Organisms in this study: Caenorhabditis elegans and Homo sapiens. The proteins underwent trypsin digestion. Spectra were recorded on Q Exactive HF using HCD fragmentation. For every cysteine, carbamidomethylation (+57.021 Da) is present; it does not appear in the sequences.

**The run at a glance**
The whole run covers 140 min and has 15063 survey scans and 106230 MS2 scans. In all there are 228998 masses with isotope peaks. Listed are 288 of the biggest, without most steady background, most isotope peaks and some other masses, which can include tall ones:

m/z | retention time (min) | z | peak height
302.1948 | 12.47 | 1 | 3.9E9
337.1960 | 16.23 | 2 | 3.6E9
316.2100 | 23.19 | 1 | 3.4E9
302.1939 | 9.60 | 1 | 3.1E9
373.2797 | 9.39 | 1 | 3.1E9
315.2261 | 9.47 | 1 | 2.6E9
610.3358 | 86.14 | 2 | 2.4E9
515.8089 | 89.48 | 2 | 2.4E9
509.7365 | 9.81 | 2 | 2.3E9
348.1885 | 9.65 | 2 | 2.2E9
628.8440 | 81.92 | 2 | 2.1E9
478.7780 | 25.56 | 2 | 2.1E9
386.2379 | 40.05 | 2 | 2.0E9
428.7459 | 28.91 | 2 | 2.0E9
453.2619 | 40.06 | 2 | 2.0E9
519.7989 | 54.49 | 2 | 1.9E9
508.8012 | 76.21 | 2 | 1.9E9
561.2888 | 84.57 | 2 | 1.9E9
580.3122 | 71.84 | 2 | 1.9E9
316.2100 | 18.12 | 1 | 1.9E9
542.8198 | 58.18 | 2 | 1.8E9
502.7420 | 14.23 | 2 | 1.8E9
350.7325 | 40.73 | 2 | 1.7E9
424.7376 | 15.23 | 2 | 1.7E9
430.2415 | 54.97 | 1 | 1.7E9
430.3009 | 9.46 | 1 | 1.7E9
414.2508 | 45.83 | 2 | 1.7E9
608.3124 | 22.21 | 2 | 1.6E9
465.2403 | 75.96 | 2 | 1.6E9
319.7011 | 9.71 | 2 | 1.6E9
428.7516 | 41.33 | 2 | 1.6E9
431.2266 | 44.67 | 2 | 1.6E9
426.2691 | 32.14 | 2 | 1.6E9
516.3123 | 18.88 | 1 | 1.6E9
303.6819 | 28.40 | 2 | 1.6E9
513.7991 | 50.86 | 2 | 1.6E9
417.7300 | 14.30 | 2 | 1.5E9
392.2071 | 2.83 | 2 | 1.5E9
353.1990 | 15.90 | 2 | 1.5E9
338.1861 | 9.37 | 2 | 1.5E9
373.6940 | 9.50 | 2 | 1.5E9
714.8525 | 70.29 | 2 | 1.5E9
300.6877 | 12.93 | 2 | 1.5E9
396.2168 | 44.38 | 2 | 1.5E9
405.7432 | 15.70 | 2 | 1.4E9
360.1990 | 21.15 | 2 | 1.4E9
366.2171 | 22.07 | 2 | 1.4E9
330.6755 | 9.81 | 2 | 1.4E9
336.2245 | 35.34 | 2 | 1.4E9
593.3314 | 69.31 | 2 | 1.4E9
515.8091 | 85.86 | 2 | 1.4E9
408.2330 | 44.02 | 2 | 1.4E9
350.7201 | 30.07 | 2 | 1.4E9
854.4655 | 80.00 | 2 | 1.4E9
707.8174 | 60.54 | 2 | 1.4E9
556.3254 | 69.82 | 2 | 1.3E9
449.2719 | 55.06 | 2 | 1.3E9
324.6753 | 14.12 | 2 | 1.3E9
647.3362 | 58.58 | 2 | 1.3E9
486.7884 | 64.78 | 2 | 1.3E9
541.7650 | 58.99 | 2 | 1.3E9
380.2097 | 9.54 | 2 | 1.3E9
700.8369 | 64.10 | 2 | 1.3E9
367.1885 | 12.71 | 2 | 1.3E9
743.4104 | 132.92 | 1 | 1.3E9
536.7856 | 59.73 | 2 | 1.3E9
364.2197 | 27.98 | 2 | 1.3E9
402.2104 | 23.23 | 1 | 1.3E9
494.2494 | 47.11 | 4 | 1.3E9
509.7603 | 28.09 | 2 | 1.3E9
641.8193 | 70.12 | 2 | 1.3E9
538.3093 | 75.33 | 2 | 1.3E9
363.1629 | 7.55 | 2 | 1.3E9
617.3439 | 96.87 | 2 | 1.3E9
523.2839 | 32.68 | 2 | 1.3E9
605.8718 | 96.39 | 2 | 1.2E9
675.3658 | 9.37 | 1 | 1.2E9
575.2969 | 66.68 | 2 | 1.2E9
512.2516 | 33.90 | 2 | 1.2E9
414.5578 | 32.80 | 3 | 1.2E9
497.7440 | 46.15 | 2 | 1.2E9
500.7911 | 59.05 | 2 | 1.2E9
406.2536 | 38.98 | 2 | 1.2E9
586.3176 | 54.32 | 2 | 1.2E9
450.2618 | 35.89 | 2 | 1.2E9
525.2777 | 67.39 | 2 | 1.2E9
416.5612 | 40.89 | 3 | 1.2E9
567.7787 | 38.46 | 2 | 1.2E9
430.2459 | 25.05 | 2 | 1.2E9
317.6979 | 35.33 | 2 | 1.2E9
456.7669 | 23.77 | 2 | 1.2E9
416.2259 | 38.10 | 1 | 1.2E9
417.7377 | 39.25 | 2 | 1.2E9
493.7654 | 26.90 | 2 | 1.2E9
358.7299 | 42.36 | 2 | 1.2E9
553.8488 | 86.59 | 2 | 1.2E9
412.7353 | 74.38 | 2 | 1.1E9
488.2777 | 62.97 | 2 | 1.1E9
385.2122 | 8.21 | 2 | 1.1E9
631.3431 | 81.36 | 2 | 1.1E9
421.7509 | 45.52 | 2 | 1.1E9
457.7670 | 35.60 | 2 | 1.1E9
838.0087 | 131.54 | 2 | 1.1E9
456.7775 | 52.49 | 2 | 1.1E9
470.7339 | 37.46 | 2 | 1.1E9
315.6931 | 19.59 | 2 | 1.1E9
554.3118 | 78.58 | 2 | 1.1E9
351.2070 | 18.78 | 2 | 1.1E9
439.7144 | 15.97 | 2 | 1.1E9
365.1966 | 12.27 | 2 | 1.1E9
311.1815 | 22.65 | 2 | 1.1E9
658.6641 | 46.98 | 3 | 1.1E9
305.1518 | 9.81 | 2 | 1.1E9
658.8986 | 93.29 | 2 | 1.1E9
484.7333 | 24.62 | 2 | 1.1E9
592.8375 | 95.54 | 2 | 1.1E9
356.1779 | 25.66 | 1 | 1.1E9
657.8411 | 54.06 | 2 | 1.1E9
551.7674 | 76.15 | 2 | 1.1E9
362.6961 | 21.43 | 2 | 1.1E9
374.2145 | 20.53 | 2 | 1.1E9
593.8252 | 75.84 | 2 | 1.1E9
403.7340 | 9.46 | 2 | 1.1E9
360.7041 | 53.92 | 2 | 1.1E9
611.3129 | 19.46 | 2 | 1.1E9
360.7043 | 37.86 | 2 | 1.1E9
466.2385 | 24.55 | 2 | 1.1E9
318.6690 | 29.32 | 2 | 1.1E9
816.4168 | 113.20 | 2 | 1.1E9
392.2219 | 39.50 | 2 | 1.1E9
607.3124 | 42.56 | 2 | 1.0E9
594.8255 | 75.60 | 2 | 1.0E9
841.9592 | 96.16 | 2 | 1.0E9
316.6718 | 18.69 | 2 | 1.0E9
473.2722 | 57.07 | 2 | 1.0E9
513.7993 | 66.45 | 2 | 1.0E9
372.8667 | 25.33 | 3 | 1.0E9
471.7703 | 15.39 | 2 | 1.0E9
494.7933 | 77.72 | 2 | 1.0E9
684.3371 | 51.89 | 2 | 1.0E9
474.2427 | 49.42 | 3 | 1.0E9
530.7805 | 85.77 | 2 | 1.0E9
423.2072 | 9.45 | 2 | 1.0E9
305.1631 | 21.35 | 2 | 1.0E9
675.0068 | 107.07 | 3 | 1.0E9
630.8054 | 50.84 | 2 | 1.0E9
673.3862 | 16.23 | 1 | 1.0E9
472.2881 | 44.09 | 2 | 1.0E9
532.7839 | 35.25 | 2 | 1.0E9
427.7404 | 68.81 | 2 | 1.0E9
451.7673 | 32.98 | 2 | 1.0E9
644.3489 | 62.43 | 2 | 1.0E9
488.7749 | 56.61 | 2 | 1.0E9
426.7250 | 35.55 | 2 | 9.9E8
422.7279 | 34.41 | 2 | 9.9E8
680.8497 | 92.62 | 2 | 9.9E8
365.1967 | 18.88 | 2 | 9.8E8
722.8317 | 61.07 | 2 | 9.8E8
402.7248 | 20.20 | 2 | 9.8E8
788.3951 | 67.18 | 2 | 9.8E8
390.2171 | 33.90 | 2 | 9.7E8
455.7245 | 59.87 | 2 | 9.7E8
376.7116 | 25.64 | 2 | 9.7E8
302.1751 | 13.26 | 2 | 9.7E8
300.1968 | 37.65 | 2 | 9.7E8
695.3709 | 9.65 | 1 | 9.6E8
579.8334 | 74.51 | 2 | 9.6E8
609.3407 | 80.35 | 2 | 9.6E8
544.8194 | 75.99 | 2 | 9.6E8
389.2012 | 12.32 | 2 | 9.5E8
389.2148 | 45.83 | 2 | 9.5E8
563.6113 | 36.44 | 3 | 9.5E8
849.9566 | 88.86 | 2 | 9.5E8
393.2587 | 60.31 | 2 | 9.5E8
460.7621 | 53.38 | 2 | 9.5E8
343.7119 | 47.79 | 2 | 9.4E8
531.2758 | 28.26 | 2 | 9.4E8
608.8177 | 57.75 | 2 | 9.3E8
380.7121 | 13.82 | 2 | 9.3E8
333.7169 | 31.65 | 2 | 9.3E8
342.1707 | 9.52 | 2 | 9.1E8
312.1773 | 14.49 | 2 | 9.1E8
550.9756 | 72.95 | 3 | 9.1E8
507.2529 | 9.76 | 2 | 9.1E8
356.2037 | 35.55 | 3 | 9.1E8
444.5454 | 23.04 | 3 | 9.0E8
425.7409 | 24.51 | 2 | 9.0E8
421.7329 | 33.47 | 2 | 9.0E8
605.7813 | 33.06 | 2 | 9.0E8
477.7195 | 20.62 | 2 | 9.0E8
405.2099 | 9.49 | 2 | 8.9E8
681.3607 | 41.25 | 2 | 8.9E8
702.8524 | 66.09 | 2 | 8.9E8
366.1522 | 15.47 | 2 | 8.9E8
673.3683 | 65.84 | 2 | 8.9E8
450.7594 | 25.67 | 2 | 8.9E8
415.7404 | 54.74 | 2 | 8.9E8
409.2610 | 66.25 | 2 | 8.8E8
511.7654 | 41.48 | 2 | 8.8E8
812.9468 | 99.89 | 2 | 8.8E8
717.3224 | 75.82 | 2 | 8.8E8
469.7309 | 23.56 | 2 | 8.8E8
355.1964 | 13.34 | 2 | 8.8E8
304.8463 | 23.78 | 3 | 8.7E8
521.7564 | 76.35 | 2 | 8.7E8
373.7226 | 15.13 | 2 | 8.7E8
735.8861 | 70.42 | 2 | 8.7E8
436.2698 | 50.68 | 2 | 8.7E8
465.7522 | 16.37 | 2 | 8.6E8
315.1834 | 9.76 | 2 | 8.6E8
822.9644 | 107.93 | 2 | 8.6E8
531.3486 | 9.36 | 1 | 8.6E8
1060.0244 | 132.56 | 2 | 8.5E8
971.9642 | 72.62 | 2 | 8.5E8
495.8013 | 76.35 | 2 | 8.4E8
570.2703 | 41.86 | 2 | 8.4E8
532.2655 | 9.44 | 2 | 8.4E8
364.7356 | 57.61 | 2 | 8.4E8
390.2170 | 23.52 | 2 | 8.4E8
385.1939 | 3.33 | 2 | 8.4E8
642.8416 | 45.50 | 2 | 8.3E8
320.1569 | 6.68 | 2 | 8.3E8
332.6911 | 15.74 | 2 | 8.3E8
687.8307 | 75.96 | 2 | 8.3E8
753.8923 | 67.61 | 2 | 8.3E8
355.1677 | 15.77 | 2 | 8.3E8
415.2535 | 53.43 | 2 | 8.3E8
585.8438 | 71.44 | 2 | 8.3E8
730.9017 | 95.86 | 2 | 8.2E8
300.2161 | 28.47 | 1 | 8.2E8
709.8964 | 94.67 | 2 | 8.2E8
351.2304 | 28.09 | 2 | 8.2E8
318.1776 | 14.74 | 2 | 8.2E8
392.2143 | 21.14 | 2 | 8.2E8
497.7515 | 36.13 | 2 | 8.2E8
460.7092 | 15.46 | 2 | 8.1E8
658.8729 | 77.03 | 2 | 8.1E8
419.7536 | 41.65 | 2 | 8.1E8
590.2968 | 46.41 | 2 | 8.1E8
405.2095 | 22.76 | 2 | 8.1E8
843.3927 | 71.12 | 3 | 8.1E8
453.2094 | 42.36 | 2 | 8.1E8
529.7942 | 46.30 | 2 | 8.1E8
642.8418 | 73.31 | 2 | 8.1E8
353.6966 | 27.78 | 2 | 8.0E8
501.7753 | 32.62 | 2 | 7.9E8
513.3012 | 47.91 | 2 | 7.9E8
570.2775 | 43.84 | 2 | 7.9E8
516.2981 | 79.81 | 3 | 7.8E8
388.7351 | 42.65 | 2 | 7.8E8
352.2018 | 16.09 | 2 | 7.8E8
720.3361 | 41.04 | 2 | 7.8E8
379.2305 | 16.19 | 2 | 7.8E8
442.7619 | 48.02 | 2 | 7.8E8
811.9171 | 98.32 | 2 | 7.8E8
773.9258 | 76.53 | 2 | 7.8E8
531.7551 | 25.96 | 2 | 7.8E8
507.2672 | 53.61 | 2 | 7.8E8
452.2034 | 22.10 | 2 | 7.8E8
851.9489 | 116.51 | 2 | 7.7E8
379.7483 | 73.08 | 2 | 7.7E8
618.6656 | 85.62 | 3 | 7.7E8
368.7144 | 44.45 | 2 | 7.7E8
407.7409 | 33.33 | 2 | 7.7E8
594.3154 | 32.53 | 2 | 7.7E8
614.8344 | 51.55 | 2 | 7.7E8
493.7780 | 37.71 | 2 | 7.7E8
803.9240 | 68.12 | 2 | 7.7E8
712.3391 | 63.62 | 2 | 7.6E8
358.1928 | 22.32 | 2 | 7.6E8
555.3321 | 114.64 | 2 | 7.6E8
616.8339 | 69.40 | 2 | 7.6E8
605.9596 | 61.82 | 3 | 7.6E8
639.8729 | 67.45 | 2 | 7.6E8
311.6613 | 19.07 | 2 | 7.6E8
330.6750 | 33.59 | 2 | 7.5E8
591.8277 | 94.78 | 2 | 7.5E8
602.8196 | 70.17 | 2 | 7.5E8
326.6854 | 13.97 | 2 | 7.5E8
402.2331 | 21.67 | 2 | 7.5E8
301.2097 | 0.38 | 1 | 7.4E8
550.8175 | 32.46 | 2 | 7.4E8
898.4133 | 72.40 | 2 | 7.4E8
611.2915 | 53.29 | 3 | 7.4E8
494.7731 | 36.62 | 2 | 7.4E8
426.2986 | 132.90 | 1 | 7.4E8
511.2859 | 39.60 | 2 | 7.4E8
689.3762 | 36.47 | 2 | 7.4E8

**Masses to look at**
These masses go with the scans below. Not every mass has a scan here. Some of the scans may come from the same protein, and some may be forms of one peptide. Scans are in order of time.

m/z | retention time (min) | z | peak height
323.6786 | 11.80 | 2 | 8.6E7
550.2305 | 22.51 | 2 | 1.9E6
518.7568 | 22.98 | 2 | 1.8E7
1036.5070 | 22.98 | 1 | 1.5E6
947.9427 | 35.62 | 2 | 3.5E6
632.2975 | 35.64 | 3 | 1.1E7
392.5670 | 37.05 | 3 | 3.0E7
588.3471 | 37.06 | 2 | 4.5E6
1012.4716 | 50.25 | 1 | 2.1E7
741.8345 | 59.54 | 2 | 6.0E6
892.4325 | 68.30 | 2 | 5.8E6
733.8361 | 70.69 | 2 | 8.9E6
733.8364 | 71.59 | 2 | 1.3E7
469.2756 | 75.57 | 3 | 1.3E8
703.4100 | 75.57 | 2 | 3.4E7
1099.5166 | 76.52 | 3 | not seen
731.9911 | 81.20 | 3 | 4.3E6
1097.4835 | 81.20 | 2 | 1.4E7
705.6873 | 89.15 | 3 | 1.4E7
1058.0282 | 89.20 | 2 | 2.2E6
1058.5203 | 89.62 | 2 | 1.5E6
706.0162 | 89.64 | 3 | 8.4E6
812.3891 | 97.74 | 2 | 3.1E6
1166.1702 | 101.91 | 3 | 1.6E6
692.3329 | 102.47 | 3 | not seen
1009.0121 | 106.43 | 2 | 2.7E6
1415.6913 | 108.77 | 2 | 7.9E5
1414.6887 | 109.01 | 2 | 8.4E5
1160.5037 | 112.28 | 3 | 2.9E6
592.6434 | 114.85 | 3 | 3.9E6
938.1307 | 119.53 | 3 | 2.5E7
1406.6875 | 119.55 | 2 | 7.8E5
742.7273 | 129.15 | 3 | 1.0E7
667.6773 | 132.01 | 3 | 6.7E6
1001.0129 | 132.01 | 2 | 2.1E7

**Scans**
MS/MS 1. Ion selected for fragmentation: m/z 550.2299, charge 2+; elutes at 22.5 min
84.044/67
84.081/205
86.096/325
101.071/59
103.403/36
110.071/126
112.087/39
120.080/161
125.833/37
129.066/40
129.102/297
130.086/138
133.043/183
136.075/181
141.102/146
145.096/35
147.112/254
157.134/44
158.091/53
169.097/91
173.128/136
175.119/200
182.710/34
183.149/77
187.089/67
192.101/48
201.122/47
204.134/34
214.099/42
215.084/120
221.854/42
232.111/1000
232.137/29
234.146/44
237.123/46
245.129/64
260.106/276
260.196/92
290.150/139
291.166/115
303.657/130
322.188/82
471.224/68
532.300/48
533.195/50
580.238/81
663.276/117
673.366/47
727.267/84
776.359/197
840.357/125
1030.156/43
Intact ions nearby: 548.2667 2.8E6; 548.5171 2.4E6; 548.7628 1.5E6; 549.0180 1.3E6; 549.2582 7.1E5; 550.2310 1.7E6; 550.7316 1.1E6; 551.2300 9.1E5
Explained peaks: y1 +K at 147.112, y2 +S at 234.146, y3 +G at 291.166, y5 +CQ[Deamidated] at 580.238, y6 +M[Oxidation] at 727.267, y7 +I at 840.357, b2 +CV at 260.106, y1-H2O at 129.102, y1-NH3 at 130.086, y6-CH4SO at 663.276, y7-CH4SO at 776.359, a1 at 133.043, a2 at 232.111, immonium K-NH3 at 84.081, immonium L/I at 86.096
Best match: CVIM[Oxidation]CQ[Deamidated]GSK (confidence 0.99)
Protein: U5 small nuclear ribonucleoprotein 200 kDa helicase (SNRNP200, O75643, Homo sapiens)

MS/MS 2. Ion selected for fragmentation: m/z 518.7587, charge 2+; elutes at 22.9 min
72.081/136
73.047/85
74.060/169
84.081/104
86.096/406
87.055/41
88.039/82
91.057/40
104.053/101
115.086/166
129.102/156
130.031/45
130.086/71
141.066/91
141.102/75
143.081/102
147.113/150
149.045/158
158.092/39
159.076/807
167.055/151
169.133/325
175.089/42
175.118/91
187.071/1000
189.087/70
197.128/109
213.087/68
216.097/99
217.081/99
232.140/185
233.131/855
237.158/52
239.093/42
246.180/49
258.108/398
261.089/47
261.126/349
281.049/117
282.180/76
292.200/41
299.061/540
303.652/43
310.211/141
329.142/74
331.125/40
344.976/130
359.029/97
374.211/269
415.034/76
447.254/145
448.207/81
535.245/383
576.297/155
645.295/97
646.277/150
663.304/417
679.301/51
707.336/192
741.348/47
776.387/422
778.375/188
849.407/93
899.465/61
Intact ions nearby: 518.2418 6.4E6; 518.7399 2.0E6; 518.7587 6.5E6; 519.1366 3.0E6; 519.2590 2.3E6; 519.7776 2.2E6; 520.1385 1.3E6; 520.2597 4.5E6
Explained peaks: y1 +R at 175.118, y2 +G at 232.140, y5 +SSE at 535.245, y6 +Q at 663.304, y7 +L at 776.387, b2 +M[Oxidation]L at 261.126, b3 +L at 374.211, y1-NH3 at 158.092, y4-NH3++ at 216.097, y6-H2O at 645.295, y6-NH3 at 646.277, b2-CH4SO at 197.128, b3-CH4SO at 310.211, a2 at 233.131, immonium L/I at 86.096, immonium M at 104.053
Best match: M[Oxidation]LLQSSEGR (confidence 0.99)
Protein: U5 small nuclear ribonucleoprotein 200 kDa helicase (SNRNP200, O75643, Homo sapiens)

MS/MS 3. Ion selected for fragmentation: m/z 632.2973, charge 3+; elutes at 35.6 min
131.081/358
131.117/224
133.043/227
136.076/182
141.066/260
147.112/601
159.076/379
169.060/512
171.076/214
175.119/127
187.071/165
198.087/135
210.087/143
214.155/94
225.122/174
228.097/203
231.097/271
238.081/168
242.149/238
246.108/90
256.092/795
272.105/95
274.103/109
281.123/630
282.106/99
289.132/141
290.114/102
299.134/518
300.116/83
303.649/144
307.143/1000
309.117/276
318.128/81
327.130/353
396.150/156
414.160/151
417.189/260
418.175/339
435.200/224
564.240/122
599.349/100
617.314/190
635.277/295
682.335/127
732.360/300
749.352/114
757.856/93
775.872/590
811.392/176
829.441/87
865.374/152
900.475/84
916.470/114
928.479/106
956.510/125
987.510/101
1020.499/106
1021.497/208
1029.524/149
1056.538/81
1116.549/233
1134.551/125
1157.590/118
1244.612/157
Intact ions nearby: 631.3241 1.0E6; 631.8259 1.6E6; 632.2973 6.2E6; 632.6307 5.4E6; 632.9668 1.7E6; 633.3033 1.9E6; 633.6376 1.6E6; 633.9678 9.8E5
Explained peaks: y1 +K at 147.112, y2 +C at 307.143, y3 +Q at 435.200, y4 +E at 564.240, y5 +A at 635.277, y7 +TE at 865.374, y9 +LR at 1134.551, y10++ +V at 617.314, y12++ +TE at 732.360, y13++ +S at 775.872, y14++ +A at 811.392, b2 +EG at 187.071, b3 +S at 274.103, y2-H2O at 289.132, y2-NH3 at 290.114, y3-H2O at 417.189, y3-NH3 at 418.175, y9-H2O at 1116.549, b2-H2O at 169.060, b3-H2O at 256.092, b4-H2O at 327.130, b5-H2O at 414.160, a2 at 159.076, a3 at 246.108, int(TE) at 231.097, int(STE-H2O) at 300.116, int(STE) at 318.128, immonium C(cam) at 133.043
Best match: EGSASTEVLRTEAEQCK (confidence 0.99)
Protein: U5 small nuclear ribonucleoprotein 200 kDa helicase (SNRNP200, O75643, Homo sapiens)

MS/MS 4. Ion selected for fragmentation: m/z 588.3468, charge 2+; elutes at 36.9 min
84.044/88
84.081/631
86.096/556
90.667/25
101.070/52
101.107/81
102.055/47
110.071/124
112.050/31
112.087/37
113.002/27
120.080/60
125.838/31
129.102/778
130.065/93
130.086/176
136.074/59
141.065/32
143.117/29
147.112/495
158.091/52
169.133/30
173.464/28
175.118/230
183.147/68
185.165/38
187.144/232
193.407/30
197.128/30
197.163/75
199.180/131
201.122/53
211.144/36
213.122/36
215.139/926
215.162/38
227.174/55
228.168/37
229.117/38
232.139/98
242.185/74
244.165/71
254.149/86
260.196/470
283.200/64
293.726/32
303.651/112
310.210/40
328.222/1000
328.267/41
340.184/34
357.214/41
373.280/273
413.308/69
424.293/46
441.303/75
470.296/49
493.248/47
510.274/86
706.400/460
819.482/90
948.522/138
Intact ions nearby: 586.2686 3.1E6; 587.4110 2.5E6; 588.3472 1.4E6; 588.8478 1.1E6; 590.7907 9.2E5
Explained peaks: y1 +R at 175.118, y4 +PTH at 510.274, y6 +PV at 706.400, y7 +L at 819.482, y8 +E at 948.522, b2 +KV at 228.168, b3 +E at 357.214, b4 +L at 470.296, y1-NH3 at 158.091, y4-NH3 at 493.248, b2-NH3 at 211.144, b3-NH3 at 340.184, a1 at 101.107, int(LPV) at 310.210, immonium E-H2O at 84.044, immonium K-NH3 at 84.081, immonium L/I at 86.096, immonium E at 102.055, immonium H at 110.071, immonium R-NH3 at 112.087
Best match: KVELPVPTHR (confidence 0.99)
Protein: Large ribosomal subunit protein uL4m (MRPL4, Q9BYD3, Homo sapiens)

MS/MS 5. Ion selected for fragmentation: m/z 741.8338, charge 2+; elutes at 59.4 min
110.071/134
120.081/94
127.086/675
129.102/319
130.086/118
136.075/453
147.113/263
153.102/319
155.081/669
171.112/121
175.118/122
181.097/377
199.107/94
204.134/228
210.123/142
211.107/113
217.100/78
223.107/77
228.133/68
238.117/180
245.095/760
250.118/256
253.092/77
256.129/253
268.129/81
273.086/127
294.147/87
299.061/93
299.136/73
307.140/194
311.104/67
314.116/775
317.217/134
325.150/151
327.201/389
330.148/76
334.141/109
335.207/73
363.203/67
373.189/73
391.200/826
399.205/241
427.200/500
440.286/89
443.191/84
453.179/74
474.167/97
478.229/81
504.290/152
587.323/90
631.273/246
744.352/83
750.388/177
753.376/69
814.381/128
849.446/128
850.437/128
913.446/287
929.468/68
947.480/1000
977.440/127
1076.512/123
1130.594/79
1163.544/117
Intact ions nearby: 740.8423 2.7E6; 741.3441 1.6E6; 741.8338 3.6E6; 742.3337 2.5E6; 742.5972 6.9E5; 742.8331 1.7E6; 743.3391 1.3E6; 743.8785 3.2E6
Explained peaks: y1 +K at 147.113, y2 +M[Oxidation] at 294.147, y3 +P at 391.200, y4 +L at 504.290, y6 +YM[Oxidation] at 814.381, y7 +Y at 977.440, b2 +GP at 155.081, b3 +T at 256.129, y1-H2O at 129.102, y1-NH3 at 130.086, y3-CH4SO at 327.201, y3-H2O at 373.189, y4-CH4SO at 440.286, y5-CH4SO at 587.323, y6-CH4SO at 750.388, y7-CH4SO at 913.446, y8-CH4SO at 1076.512, y9-CH4SO at 1163.544, b3-H2O at 238.117, b4-H2O at 325.150, a2 at 127.086, a3 at 228.133, int(YYM[Oxidation]) at 474.167, immonium Y at 136.075
Best match: GPTSYYYM[Oxidation]LPM[Oxidation]K (confidence 0.99)
Protein: Large ribosomal subunit protein uL4m (MRPL4, Q9BYD3, Homo sapiens)

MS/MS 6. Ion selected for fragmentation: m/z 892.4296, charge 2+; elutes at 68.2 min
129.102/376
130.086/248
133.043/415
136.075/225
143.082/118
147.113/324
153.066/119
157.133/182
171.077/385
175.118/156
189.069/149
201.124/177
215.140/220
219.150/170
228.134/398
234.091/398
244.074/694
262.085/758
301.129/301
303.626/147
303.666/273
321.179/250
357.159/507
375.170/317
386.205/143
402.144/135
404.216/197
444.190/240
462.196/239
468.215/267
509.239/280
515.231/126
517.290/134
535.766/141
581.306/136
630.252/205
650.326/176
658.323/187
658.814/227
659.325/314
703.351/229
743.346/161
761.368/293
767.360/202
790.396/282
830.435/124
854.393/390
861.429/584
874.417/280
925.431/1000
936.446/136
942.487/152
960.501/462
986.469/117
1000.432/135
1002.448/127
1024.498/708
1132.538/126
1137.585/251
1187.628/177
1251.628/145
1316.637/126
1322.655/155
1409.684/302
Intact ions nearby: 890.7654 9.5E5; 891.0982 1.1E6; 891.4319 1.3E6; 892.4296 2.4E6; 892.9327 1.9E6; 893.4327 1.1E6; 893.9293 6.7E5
Explained peaks: y1 +K at 147.113, y3 +SS at 321.179, y4 +M[Oxidation] at 468.215, y7 +GEL at 767.360, y8 +S at 854.393, y9 +A at 925.431, y10 +V at 1024.498, y11 +L at 1137.585, y12 +N at 1251.628, y13 +A at 1322.655, y14 +S at 1409.684, b2 +CT at 262.085, b3 +L at 375.170, b4 +S at 462.196, b13 at 1316.637, y1-H2O at 129.102, y1-NH3 at 130.086, y4-CH4SO at 404.216, y8-CH4SO at 790.396, y9-CH4SO at 861.429, y10-CH4SO at 960.501, y12-CH4SO at 1187.628, b2-H2O at 244.074, b3-H2O at 357.159, b4-H2O at 444.190, b5-H2O at 515.231, b6-NH3 at 630.252, b7-NH3 at 743.346, a1 at 133.043, a2 at 234.091, int(LS) at 201.124, int(TL) at 215.140, int(NL) at 228.134, int(LSAN) at 386.205
Best match: CTLSANLVASGELM[Oxidation]SSK (confidence 0.99)
Protein: U5 small nuclear ribonucleoprotein 200 kDa helicase (SNRNP200, O75643, Homo sapiens)

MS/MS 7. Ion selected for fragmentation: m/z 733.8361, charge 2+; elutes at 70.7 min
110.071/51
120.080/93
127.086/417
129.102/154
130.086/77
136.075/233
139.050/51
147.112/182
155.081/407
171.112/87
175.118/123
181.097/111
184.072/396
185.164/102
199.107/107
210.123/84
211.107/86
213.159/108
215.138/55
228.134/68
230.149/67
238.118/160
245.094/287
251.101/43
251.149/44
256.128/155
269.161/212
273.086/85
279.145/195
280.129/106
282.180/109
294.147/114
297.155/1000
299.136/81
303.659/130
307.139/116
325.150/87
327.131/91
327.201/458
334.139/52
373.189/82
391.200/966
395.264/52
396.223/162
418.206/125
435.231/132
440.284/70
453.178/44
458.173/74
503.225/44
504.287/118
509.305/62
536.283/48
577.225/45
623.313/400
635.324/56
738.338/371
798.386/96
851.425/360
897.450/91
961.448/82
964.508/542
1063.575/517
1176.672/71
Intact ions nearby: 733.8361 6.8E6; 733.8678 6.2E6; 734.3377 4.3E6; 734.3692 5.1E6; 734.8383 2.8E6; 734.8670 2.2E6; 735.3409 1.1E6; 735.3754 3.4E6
Relative to scan 5, this peptide measures about 16.00 Da lighter. Recurring here: scan 5's b2, b3, y1, y2, y3 and y4. Moved by the same mass: that scan's y6 to 798.386, y7 to 961.448.
Explained peaks: y1 +K at 147.112, y2 +M[Oxidation] at 294.147, y3 +P at 391.200, y4 +L at 504.287, y5 +M at 635.324, y6 +Y at 798.386, y7 +Y at 961.448, b2 +GP at 155.081, b3 +T at 256.128, y1-H2O at 129.102, y1-NH3 at 130.086, y2-CH4SO at 230.149, y3-CH4SO at 327.201, y3-H2O at 373.189, y4-CH4SO at 440.284, y7-CH4SO at 897.450, b3-H2O at 238.118, b4-H2O at 325.150, a2 at 127.086, a3 at 228.134, int(YYM) at 458.173, int(SYYY) at 577.225, immonium Y at 136.075
Best match: GPTSYYYMLPM[Oxidation]K (confidence 0.99)
Protein: Large ribosomal subunit protein uL4m (MRPL4, Q9BYD3, Homo sapiens)

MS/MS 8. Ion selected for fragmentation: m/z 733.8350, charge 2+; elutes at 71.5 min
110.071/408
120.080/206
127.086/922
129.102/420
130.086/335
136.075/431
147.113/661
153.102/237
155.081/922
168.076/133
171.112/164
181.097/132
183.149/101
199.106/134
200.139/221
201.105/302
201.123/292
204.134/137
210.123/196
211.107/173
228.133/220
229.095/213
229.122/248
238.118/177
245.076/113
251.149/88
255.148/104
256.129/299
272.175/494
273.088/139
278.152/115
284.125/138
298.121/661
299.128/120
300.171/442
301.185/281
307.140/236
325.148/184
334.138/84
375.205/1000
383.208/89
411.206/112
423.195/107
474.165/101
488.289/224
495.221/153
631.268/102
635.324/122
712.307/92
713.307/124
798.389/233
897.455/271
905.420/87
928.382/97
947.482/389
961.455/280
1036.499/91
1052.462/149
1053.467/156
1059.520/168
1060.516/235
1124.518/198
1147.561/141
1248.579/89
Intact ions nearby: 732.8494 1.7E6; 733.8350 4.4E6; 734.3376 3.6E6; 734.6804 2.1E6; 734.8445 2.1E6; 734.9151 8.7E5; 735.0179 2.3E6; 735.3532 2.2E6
Same precursor as scan 7. A modification may sit on another residue here, which would move the fragments between the two sites. Recurring here: that scan's b2, b3, y1, y5, y6 and y7.
Explained peaks: y1 +K at 147.113, y2 +M at 278.152, y3 +P at 375.205, y4 +L at 488.289, y5 +M[Oxidation] at 635.324, y6 +Y at 798.389, y7 +Y at 961.455, y8 +Y at 1124.518, b2 +GP at 155.081, b3 +T at 256.129, y1-H2O at 129.102, y1-NH3 at 130.086, y7-CH4SO at 897.455, y8-CH4SO at 1060.516, b3-H2O at 238.118, b4-H2O at 325.148, a2 at 127.086, a3 at 228.133, int(PT-CO) at 171.112, int(PT-H2O) at 181.097, int(PT) at 199.106, int(YYM[Oxidation]) at 474.165, immonium Y at 136.075
Best match: GPTSYYYM[Oxidation]LPMK (confidence 0.99)
Protein: Large ribosomal subunit protein uL4m (MRPL4, Q9BYD3, Homo sapiens)

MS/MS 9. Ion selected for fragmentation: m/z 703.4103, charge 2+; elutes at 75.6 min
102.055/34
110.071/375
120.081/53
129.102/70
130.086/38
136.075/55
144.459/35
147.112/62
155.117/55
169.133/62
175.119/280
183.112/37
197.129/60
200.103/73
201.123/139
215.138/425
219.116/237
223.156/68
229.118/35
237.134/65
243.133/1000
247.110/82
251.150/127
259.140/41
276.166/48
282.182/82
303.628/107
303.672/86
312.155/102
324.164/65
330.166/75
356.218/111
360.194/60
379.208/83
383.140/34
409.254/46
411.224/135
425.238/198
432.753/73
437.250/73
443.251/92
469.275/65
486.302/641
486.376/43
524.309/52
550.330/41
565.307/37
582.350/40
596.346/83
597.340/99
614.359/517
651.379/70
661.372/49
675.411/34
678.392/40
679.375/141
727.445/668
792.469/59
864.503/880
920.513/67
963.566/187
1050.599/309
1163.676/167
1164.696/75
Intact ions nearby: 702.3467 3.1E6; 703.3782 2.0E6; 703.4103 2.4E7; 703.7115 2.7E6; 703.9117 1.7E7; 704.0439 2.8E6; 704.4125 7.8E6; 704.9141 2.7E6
Explained peaks: y1 +R at 175.119, y2 +T at 276.166, y4 +PI at 486.302, y5 +Q at 614.359, y6 +L at 727.445, y7 +H at 864.503, y7++ at 432.753, y8 +V at 963.566, y9 +S at 1050.599, y10 +L at 1163.676, y10++ at 582.350, b2 +LE at 243.133, b3 +L at 356.218, b4 +S at 443.251, b6 +VH at 679.375, b7 +L at 792.469, b8 +Q at 920.513, y2-NH3 at 259.140, y4-NH3 at 469.275, y5-H2O at 596.346, y5-NH3 at 597.340, b4-H2O at 425.238, b5-H2O at 524.309, b6-H2O at 661.372, a2 at 215.138, a6 at 651.379, int(LS-H2O) at 183.112, int(LS) at 201.123, int(HL-CO) at 223.156, int(VH) at 237.134, int(HL) at 251.150, int(ELS-H2O) at 312.155, int(SVH) at 324.164, int(ELS) at 330.166, int(HLQ) at 379.208, int(LSVH) at 437.250, immonium E at 102.055, immonium H at 110.071
Best match: LELSVHLQPITR (confidence 0.99)
Protein: U5 small nuclear ribonucleoprotein 200 kDa helicase (SNRNP200, O75643, Homo sapiens)

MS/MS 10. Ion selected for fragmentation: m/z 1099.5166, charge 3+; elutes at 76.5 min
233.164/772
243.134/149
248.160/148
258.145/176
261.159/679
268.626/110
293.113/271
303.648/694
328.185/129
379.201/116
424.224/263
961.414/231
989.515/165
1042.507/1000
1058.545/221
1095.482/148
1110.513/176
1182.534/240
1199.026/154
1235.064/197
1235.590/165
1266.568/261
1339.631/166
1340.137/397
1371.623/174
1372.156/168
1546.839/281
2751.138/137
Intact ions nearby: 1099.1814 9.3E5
Explained peaks: y2 +TK at 248.160, y9 at 1058.545, y21++ at 1266.568, y23++ +PL at 1371.623, b2 +FL at 261.159, b3 +Y at 424.224, y7-NH3++ at 379.201, y18-NH3++ at 1095.482, y23-CH4SO++ at 1339.631, a2 at 233.164, y23-CH4SO++ iso1 at 1340.137
Best match: FLYEPLPVESHLDHCM[Oxidation]HDHFNAEIVTK picked at isotope +2 (confidence 0.55)
Protein: U5 small nuclear ribonucleoprotein 200 kDa helicase (SNRNP200, O75643, Homo sapiens), if the peptide is right

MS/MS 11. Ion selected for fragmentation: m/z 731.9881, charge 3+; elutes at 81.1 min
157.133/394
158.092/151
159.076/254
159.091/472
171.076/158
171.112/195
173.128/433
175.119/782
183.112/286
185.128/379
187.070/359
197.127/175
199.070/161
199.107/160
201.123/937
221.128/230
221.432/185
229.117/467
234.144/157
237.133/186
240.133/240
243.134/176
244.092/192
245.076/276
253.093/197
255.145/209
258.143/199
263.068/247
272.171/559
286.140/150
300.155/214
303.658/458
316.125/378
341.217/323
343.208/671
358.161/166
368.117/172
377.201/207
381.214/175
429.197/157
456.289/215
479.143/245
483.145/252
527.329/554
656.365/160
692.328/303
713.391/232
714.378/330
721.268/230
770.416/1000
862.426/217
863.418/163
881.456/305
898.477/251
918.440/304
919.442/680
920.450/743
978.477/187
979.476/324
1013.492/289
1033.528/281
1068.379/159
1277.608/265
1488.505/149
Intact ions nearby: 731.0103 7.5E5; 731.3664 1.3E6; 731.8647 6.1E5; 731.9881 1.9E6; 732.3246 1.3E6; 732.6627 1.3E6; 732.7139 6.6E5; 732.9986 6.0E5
Explained peaks: y1 +R at 175.119, y2 +P at 272.171, y3 +A at 343.208, y4 +L at 456.289, y5 +A at 527.329, y6 +E at 656.365, y7 +G at 713.391, y8 +G at 770.416, y9 +Q at 898.477, y10 +D at 1013.492, b2 +M[Oxidation]D at 263.068, b4 +TD at 479.143, b6 +LE at 721.268, b9 +TMD at 1068.379, y1-NH3 at 158.092, y2-NH3 at 255.145, y8-NH3++ at 377.201, y9-NH3 at 881.456, b2-CH4SO at 199.070, int(GGE) at 244.092, int(DLE) at 358.161
Best match: M[Oxidation]DTDLETMDLDQGGEALAPR (confidence 0.99)
Protein: U5 small nuclear ribonucleoprotein 200 kDa helicase (SNRNP200, O75643, Homo sapiens)

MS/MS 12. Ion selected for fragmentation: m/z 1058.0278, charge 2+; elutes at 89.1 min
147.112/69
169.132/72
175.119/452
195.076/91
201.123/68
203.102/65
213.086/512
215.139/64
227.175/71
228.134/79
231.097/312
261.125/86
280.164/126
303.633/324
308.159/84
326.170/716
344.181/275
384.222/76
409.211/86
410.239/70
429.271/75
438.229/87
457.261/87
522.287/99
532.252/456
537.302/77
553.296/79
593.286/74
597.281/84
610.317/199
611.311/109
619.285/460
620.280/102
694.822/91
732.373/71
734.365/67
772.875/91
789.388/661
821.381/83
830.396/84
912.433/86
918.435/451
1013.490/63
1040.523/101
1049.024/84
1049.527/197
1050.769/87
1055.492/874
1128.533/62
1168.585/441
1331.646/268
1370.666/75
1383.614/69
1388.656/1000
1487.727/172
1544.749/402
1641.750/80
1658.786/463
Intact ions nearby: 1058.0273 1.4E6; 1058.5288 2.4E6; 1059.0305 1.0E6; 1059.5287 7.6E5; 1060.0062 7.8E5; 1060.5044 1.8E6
Explained peaks: y1 +R at 175.119, y4 +PME at 532.252, y5 +S at 619.285, y6 +L at 732.373, y7 +G at 789.388, y8 +E at 918.435, y9 +H at 1055.492, y10 +L at 1168.585, y11 +Y at 1331.646, y12 +G at 1388.656, y12++ at 694.822, y13 +V at 1487.727, y14 +G at 1544.749, y14++ at 772.875, y15 +N at 1658.786, b2 +ET at 231.097, b3 +L at 344.181, b4 +L at 457.261, y12-H2O at 1370.666, y15-NH3 at 1641.750, y15-NH3++ at 821.381, b2-H2O at 213.086, b3-H2O at 326.170, b5-H2O at 553.296, b6-H2O at 610.317, b6-NH3 at 611.311, a2 at 203.102, a4 at 429.271, p-H2O++ at 1049.024, p-NH3++ at 1049.527, int(LS) at 201.123, int(TL) at 215.139, int(LL) at 227.175, int(LN) at 228.134, int(LNGV) at 384.222
Best match: ETLLNGVGYLHEGLSPMER (confidence 0.99)
Protein: U5 small nuclear ribonucleoprotein 200 kDa helicase (SNRNP200, O75643, Homo sapiens)

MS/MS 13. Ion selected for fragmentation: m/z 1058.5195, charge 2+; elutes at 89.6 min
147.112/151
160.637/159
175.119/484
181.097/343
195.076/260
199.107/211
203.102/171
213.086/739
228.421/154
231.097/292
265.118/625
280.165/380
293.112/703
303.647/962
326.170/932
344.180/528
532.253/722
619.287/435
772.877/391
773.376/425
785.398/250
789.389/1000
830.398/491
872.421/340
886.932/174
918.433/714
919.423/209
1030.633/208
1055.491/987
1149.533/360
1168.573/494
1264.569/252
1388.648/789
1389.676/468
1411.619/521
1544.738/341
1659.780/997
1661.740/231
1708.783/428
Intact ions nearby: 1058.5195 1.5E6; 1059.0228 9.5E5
Against scan 12, the neutral mass is about 0.98 Da heavier. The peaks in common include that scan's y5, y7, y8, y9, y10, y12, y14 and y14++. Shifted by that mass: scan 12's y15 to 1659.780.
Explained peaks: y1 +R at 175.119, y4 +PME at 532.253, y5 +S at 619.287, y7 +GL at 789.389, y8 +E at 918.433, y9 +H at 1055.491, y10 +L at 1168.573, y12 +GY at 1388.648, y14 +GV at 1544.738, y14++ at 772.877, y15 +N[Deamidated] at 1659.780, y15++ at 830.398, y16++ +L at 886.932, b2 +ET at 231.097, b3 +L at 344.180, b8 at 785.398, b2-H2O at 213.086, b3-H2O at 326.170, a2 at 203.102, y14++ iso1 at 773.376
Best match: ETLLN[Deamidated]GVGYLHEGLSPMER (confidence 0.99)
Protein: U5 small nuclear ribonucleoprotein 200 kDa helicase (SNRNP200, O75643, Homo sapiens)

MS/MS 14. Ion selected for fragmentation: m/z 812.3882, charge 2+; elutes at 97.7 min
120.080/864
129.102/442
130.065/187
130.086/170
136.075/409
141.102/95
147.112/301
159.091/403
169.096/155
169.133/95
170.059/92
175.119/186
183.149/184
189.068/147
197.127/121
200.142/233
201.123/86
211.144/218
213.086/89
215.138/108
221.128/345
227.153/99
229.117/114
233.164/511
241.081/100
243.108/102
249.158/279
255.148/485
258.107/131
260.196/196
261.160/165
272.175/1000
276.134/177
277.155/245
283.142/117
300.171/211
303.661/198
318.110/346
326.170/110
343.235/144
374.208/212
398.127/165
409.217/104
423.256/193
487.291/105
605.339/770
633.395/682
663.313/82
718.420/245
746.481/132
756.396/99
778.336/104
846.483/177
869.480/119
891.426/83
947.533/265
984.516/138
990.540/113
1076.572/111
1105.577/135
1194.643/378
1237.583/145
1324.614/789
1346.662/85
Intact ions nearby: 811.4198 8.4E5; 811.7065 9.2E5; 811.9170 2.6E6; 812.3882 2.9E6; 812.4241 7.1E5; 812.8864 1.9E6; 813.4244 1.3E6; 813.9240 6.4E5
Explained peaks: none
Best match: no reliable match

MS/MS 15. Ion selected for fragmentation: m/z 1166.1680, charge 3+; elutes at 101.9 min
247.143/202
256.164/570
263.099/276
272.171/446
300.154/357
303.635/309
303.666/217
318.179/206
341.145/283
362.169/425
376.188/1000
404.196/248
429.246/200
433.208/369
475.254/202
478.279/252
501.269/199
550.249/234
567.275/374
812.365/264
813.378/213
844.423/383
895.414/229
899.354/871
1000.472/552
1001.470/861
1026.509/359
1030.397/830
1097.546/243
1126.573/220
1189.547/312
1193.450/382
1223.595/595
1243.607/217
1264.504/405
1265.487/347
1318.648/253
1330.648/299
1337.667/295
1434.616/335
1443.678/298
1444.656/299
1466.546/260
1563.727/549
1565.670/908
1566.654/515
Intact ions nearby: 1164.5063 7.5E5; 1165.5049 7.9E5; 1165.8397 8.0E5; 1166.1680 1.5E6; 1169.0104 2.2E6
Explained peaks: y4 at 567.275, y7 +GCD at 899.354, y8 +M at 1030.397, y9 +Y at 1193.450, y10 +A at 1264.504, y12 +SD at 1466.546, b3 +LDF at 376.188, b4 +V at 475.254, y4-NH3 at 550.249, int(FVA) at 318.179, int(DFV) at 362.169, int(DFVA) at 433.208
Best match: LDFVAPATGAHNYTLYFM[Oxidation]SDAYMGCDQEYK picked at isotope +2 (confidence 0.65) / LDFVAPATGAHN[Deamidated]YTLYFM[Oxidation]SDAYMGCDQEYK picked at isotope +1 (confidence 0.20)
Either deamidation, or the instrument picked a heavier isotope.
Protein: U5 small nuclear ribonucleoprotein 200 kDa helicase (SNRNP200, O75643, Homo sapiens)

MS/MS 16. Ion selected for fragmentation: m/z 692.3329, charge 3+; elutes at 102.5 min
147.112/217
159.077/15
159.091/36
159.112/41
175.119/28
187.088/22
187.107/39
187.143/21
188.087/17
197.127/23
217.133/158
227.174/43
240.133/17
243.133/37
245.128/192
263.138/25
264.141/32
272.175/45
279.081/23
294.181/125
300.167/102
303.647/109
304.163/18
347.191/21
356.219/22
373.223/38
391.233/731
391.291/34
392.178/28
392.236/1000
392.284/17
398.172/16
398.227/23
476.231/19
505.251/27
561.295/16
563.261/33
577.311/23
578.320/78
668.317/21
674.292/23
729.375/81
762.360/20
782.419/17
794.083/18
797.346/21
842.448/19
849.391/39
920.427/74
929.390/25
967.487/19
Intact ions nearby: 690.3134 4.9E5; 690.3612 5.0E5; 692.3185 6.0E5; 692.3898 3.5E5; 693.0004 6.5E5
Explained peaks: y1 +K at 147.112, y3 +AE at 347.191, y4 +E at 476.231, y5 +S at 563.261, y7 +AQ at 762.360, y8 +S at 849.391, y9 +A at 920.427, b2 +MM[Oxidation] at 279.081, b4 +IL at 505.251, b5 +Y at 668.317, b7 +CT at 929.390, y6-NH3 at 674.292
Best match: MM[Oxidation]ILYCTLLASAQSEAEK (confidence 0.45) / M[Oxidation]MILYCTLLASAQSEAEK (confidence 0.45)
Positional isomers that this scan does not fully resolve.
Protein: U5 small nuclear ribonucleoprotein 200 kDa helicase (SNRNP200, O75643, Homo sapiens)

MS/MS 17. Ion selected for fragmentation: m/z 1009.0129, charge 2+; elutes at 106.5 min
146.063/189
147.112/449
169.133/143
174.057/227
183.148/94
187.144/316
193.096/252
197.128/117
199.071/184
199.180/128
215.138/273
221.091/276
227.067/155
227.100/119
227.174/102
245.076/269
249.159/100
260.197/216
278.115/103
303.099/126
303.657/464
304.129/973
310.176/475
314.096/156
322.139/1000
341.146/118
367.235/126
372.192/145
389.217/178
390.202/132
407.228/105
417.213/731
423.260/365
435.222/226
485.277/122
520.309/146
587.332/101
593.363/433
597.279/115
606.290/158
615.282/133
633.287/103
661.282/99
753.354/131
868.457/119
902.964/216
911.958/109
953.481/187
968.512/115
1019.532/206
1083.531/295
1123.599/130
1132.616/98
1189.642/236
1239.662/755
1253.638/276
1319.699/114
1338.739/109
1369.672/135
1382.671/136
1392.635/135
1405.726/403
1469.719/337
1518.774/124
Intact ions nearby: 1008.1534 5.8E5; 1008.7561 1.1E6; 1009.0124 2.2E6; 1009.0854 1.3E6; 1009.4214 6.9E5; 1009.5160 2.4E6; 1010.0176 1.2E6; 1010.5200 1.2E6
Explained peaks: y1 +K at 147.112, y2 +Y at 310.176, y3 +I at 423.260, y5 +GI at 593.363, y8 +EM[Oxidation]V at 968.512, y9 +D at 1083.531, y11 +GI at 1253.638, y12 +E at 1382.671, y13 +S at 1469.719, b2 +GY at 221.091, b3 +T at 322.139, b4 +L at 435.222, y9-CH4SO at 1019.532, y10-CH4SO at 1132.616, y11-CH4SO at 1189.642, b3-H2O at 304.129, b4-H2O at 417.213, a2 at 193.096, a4 at 407.228, int(TL-CO) at 187.144, int(TL-H2O) at 197.128, int(LL-CO) at 199.180, int(TL) at 215.138, int(DE-H2O) at 227.067, int(LL) at 227.174, int(DE) at 245.076
Best match: GYTLLSEGIDEM[Oxidation]VGIIYK (confidence 0.99)
Protein: U5 small nuclear ribonucleoprotein 200 kDa helicase (SNRNP200, O75643, Homo sapiens)

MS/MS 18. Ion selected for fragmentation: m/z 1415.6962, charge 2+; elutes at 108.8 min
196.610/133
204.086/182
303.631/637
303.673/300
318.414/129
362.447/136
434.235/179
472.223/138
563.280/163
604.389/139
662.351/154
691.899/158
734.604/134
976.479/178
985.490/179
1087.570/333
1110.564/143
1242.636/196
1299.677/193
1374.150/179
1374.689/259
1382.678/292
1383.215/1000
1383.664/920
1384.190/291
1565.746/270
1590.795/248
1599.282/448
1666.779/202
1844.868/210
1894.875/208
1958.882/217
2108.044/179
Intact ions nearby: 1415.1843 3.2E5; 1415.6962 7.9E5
Explained peaks: y4 at 434.235, y5 +E at 563.280, y6 +V at 662.351, y10 at 1087.570, y17 at 1958.882, b9 at 985.490, y14-CH4SO at 1565.746
Best match: WGDSVLLVDLTHEEM[Oxidation]PQSIVEATSR picked at isotope +2 (confidence 0.90)
Protein: Large ribosomal subunit protein uL4m (MRPL4, Q9BYD3, Homo sapiens)

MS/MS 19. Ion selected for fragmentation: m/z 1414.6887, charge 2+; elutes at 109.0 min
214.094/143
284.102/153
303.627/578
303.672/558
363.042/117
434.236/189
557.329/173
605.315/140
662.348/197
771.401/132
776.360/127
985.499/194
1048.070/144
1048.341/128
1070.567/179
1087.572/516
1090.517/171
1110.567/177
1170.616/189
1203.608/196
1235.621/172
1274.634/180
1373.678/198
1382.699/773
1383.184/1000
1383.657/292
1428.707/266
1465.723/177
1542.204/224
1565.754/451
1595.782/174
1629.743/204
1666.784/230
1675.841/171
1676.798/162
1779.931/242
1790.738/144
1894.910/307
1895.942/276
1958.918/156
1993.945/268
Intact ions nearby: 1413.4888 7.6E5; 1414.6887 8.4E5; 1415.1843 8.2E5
Explained peaks: y4 at 434.236, y6 +VE at 662.348, y10 at 1087.572, y14 at 1629.743, y17 +DLT at 1958.918, y22++ at 1235.621, b7 at 771.401, b9 +VD at 985.499, b13 at 1465.723, y10-NH3 at 1070.567, y11-CH4SO at 1170.616, y14-CH4SO at 1565.754, y17-CH4SO at 1894.910, p-CH4SO++ at 1382.699
Best match: WGDSVLLVDLTHEEM[Oxidation]PQSIVEATSR (confidence 0.90)
Protein: Large ribosomal subunit protein uL4m (MRPL4, Q9BYD3, Homo sapiens)

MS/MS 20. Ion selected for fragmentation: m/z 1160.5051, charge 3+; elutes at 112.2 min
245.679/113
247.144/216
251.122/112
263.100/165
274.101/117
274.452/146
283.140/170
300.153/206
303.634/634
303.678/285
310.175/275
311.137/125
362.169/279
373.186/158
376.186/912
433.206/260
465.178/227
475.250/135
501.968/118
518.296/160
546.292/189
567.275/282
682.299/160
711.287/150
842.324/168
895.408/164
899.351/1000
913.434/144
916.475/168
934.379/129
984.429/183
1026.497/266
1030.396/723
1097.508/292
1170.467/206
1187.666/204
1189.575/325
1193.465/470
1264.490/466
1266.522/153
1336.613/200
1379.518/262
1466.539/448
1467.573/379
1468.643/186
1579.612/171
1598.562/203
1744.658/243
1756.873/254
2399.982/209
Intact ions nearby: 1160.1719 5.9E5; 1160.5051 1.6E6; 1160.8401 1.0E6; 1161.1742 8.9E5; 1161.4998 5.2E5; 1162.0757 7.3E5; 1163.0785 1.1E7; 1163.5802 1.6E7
Explained peaks: y2 +YK at 310.175, y4 +QE at 567.275, y5 +D at 682.299, y6 +C at 842.324, y7 +G at 899.351, y8 +M at 1030.396, y9 +Y at 1193.465, y10 +A at 1264.490, y11 +D at 1379.518, y12 +S at 1466.539, y14 +FM at 1744.658, b3 +LDF at 376.186, b4 +V at 475.250, b5 +A at 546.292, a5 at 518.296, int(FV) at 247.144, int(DF) at 263.100, int(SDA) at 274.101, int(YF) at 311.137, int(DFV) at 362.169, int(DFVA) at 433.206
Best match: LDFVAPATGAHNYTLYFMSDAYMGCDQEYK picked at isotope +1 (confidence 0.85)
Protein: U5 small nuclear ribonucleoprotein 200 kDa helicase (SNRNP200, O75643, Homo sapiens)

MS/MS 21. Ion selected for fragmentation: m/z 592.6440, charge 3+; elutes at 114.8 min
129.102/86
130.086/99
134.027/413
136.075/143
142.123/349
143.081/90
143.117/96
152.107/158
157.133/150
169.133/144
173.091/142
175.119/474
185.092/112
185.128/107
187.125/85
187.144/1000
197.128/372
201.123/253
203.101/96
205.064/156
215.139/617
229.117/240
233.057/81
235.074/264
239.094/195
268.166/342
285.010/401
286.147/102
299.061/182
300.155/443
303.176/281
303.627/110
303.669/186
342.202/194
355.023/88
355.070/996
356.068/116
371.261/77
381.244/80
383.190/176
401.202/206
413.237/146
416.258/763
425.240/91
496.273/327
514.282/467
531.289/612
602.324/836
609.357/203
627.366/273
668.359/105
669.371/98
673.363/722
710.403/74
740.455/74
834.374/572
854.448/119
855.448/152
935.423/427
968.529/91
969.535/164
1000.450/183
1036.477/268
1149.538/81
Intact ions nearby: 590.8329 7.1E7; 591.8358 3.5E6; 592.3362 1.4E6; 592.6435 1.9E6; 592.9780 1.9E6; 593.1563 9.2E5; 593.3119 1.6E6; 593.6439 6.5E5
Explained peaks: none
Best match: unidentified

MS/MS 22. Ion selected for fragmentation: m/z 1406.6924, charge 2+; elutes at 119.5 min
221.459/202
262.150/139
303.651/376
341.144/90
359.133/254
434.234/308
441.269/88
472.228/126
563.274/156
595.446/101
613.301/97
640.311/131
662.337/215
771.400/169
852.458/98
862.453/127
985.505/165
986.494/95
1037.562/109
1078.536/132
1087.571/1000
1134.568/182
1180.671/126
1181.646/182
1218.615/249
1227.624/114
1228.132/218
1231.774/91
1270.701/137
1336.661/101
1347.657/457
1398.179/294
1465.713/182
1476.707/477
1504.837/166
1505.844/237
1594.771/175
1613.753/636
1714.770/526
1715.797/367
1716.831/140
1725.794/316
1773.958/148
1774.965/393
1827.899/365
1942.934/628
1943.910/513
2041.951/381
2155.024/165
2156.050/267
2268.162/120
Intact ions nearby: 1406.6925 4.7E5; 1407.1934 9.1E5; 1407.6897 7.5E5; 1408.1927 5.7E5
Compared with scan 19, the neutral mass is about 15.99 Da lighter. Shared peaks include scan 19's b7, b9, b13, y4, y6 and y10. Moved by the same mass, divided by the ion's charge: scan 19's y14 to 1613.753, y17 to 1942.934, y22++ to 1227.624.
Explained peaks: y2 +SR at 262.150, y4 +AT at 434.234, y5 +E at 563.274, y6 +V at 662.337, y8 +SI at 862.453, y10 +PQ at 1087.571, y11 +M at 1218.615, y12 +E at 1347.657, y13 +E at 1476.707, y14 +H at 1613.753, y16 +LT at 1827.899, y17 +D at 1942.934, y18 +V at 2041.951, y20 +LL at 2268.162, y20++ at 1134.568, y22++ +SV at 1227.624, b3 +WGD at 359.133, b7 at 771.400, b9 +VD at 985.505, b13 at 1465.713, b14 +E at 1594.771, b15 +M at 1725.794, b6-H2O at 640.311, b8-H2O at 852.458, p-NH3++ at 1398.179, int(LLVD) at 441.269, y22++ iso1 at 1228.132
Best match: WGDSVLLVDLTHEEMPQSIVEATSR (confidence 0.99)
Protein: Large ribosomal subunit protein uL4m (MRPL4, Q9BYD3, Homo sapiens)

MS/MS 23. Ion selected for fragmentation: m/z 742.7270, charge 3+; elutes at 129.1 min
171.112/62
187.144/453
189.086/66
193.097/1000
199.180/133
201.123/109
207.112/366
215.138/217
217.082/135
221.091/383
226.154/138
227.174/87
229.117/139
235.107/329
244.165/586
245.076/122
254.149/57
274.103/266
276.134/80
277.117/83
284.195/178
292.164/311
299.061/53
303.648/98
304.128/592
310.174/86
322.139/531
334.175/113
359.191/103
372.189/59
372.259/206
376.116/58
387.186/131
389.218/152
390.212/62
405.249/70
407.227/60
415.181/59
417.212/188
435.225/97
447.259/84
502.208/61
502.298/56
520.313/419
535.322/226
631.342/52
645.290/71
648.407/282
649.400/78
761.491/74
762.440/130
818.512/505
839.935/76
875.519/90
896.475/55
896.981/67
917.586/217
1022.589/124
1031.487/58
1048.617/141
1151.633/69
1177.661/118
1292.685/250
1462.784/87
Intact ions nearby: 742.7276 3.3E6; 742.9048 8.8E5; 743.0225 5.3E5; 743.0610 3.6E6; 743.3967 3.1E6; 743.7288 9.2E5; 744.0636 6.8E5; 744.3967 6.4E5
Relative to scan 17, this peptide measures about 209.15 Da heavier. The peaks in common include that scan's b2, b3 and b4. Shifted by that mass: scan 17's y8 to 1177.661 (y10 here), y9 to 1292.685 (y11 here), y11 to 1462.784 (y13 here).
Explained peaks: y2 +PK at 244.165, y3 +K at 372.259, y4 +Y at 535.322, y5 +I at 648.407, y6 +I at 761.491, y7 +G at 818.512, y8 +V at 917.586, y9 +M at 1048.617, y10 +E at 1177.661, y11 +D at 1292.685, y13 +GI at 1462.784, y15++ +SE at 839.935, y16++ +L at 896.475, b2 +GY at 221.091, b3 +T at 322.139, b4 +L at 435.225, y2-H2O at 226.154, b3-H2O at 304.128, b4-H2O at 417.212, a2 at 193.097, a4 at 407.227, int(GI) at 171.112, int(TL-CO) at 187.144, int(SE-CO) at 189.086, int(LL-CO) at 199.180, int(LS) at 201.123, int(TL) at 215.138, int(SE) at 217.082, int(LL) at 227.174, int(ID) at 229.117, int(DE) at 245.076, int(SEG) at 274.103, int(GII) at 284.195, int(YK) at 292.164, int(DEM) at 376.116, int(LSEG) at 387.186, int(YKP) at 389.218, int(IYK) at 405.249, int(EGID) at 415.181, int(GIIY) at 447.259, int(IYKP) at 502.298, y16++ iso1 at 896.981
Best match: GYTLLSEGIDEMVGIIYKPK (confidence 0.99)
Protein: U5 small nuclear ribonucleoprotein 200 kDa helicase (SNRNP200, O75643, Homo sapiens)

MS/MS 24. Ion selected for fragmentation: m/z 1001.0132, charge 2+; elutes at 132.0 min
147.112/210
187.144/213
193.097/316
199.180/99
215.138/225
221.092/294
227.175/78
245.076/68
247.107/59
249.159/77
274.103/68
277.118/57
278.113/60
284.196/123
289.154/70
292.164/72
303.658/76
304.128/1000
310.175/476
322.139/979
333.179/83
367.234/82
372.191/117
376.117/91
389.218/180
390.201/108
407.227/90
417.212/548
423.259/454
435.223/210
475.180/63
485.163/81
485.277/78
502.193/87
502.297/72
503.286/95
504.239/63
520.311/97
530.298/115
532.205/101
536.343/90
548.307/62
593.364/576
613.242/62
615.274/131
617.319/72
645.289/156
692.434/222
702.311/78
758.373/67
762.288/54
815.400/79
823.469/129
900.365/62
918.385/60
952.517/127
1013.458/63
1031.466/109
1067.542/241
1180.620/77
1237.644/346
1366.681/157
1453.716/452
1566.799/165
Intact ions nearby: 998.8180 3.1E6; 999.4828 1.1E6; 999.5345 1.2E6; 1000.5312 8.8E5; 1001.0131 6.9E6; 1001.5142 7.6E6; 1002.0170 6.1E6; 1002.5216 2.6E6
Relative to scan 17, this peptide measures about 16.00 Da lighter. Shared peaks include scan 17's b2, b3, b4, y1, y2, y3 and y5. Shifted by that mass: scan 17's y8 to 952.517, y9 to 1067.542, y11 to 1237.644, y12 to 1366.681, y13 to 1453.716.
Explained peaks: y1 +K at 147.112, y2 +Y at 310.175, y3 +I at 423.259, y4 +I at 536.343, y5 +G at 593.364, y6 +V at 692.434, y7 +M at 823.469, y8 +E at 952.517, y9 +D at 1067.542, y10 +I at 1180.620, y11 +G at 1237.644, y12 +E at 1366.681, y13 +S at 1453.716, y14 +L at 1566.799, b2 +GY at 221.092, b3 +T at 322.139, b4 +L at 435.223, b5 +L at 548.307, y2-H2O at 292.164, b3-H2O at 304.128, b4-H2O at 417.212, b5-H2O at 530.298, a2 at 193.097, a4 at 407.227, a5 at 520.311, int(TL-CO) at 187.144, int(LL-CO) at 199.180, int(TL) at 215.138, int(LL) at 227.175, int(DE) at 245.076, int(SEG) at 274.103, int(GII) at 284.196, int(DEM) at 376.117
Best match: GYTLLSEGIDEMVGIIYK (confidence 0.99)
Protein: U5 small nuclear ribonucleoprotein 200 kDa helicase (SNRNP200, O75643, Homo sapiens)

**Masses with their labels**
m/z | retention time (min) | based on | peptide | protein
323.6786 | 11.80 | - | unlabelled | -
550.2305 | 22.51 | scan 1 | CVIM[Oxidation]CQ[Deamidated]GSK | SNRNP200
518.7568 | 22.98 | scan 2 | M[Oxidation]LLQSSEGR | SNRNP200
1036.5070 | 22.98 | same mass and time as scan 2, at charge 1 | M[Oxidation]LLQSSEGR | SNRNP200
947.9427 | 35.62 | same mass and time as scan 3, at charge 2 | EGSASTEVLRTEAEQCK | SNRNP200
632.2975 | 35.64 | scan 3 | EGSASTEVLRTEAEQCK | SNRNP200
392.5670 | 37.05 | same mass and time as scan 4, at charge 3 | KVELPVPTHR | MRPL4
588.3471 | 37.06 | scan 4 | KVELPVPTHR | MRPL4
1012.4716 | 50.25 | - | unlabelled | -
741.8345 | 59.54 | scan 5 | GPTSYYYM[Oxidation]LPM[Oxidation]K | MRPL4
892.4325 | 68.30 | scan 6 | CTLSANLVASGELM[Oxidation]SSK | SNRNP200
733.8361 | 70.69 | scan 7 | GPTSYYYMLPM[Oxidation]K | MRPL4
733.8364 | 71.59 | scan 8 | GPTSYYYM[Oxidation]LPMK | MRPL4
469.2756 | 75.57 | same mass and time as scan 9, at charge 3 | LELSVHLQPITR | SNRNP200
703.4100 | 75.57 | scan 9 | LELSVHLQPITR | SNRNP200
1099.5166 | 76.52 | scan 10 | FLYEPLPVESHLDHCM[Oxidation]HDHFNAEIVTK picked at isotope +2 (uncertain) | SNRNP200, if the peptide is right
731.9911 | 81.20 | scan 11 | M[Oxidation]DTDLETMDLDQGGEALAPR | SNRNP200
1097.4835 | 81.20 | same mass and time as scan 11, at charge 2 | M[Oxidation]DTDLETMDLDQGGEALAPR | SNRNP200
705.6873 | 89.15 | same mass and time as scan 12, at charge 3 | ETLLNGVGYLHEGLSPMER | SNRNP200
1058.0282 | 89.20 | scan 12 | ETLLNGVGYLHEGLSPMER | SNRNP200
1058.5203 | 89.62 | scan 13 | ETLLN[Deamidated]GVGYLHEGLSPMER | SNRNP200
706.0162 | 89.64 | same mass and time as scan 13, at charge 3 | ETLLN[Deamidated]GVGYLHEGLSPMER | SNRNP200
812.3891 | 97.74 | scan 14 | unlabelled | -
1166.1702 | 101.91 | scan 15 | LDFVAPATGAHNYTLYFM[Oxidation]SDAYMGCDQEYK picked at isotope +2 (uncertain) | SNRNP200
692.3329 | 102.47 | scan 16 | MM[Oxidation]ILYCTLLASAQSEAEK (site uncertain) | SNRNP200
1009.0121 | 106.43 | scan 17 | GYTLLSEGIDEM[Oxidation]VGIIYK | SNRNP200
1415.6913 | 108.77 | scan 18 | WGDSVLLVDLTHEEM[Oxidation]PQSIVEATSR picked at isotope +2 | MRPL4
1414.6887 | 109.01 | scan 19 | WGDSVLLVDLTHEEM[Oxidation]PQSIVEATSR | MRPL4
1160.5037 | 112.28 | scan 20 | LDFVAPATGAHNYTLYFMSDAYMGCDQEYK picked at isotope +1 | SNRNP200
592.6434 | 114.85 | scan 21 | unlabelled | -
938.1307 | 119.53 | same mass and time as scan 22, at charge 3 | WGDSVLLVDLTHEEMPQSIVEATSR | MRPL4
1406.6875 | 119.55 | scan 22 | WGDSVLLVDLTHEEMPQSIVEATSR | MRPL4
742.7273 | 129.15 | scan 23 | GYTLLSEGIDEMVGIIYKPK | SNRNP200
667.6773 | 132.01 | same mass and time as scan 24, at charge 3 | GYTLLSEGIDEMVGIIYK | SNRNP200
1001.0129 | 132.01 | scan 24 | GYTLLSEGIDEMVGIIYK | SNRNP200

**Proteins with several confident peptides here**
- Scans 1, 2, 3, 6, 9, 11, 12, 13, 15, 16, 17, 20, 23 and 24: 11 peptides of U5 small nuclear ribonucleoprotein 200 kDa helicase (SNRNP200, O75643, Homo sapiens). These scans cover residues 86-105, 238-254, 326-343, 387-406, 754-770, 1184-1195, 1367-1375, 1611-1629, 1702-1710 and 2092-2121 of its 2136 residues. Scan 10 may belong here too.
- Scans 4, 5, 7, 8, 18, 19 and 22: 3 peptides of Large ribosomal subunit protein uL4m (MRPL4, Q9BYD3, Homo sapiens). These scans cover residues 50-59, 157-168 and 212-236 of its 311 residues.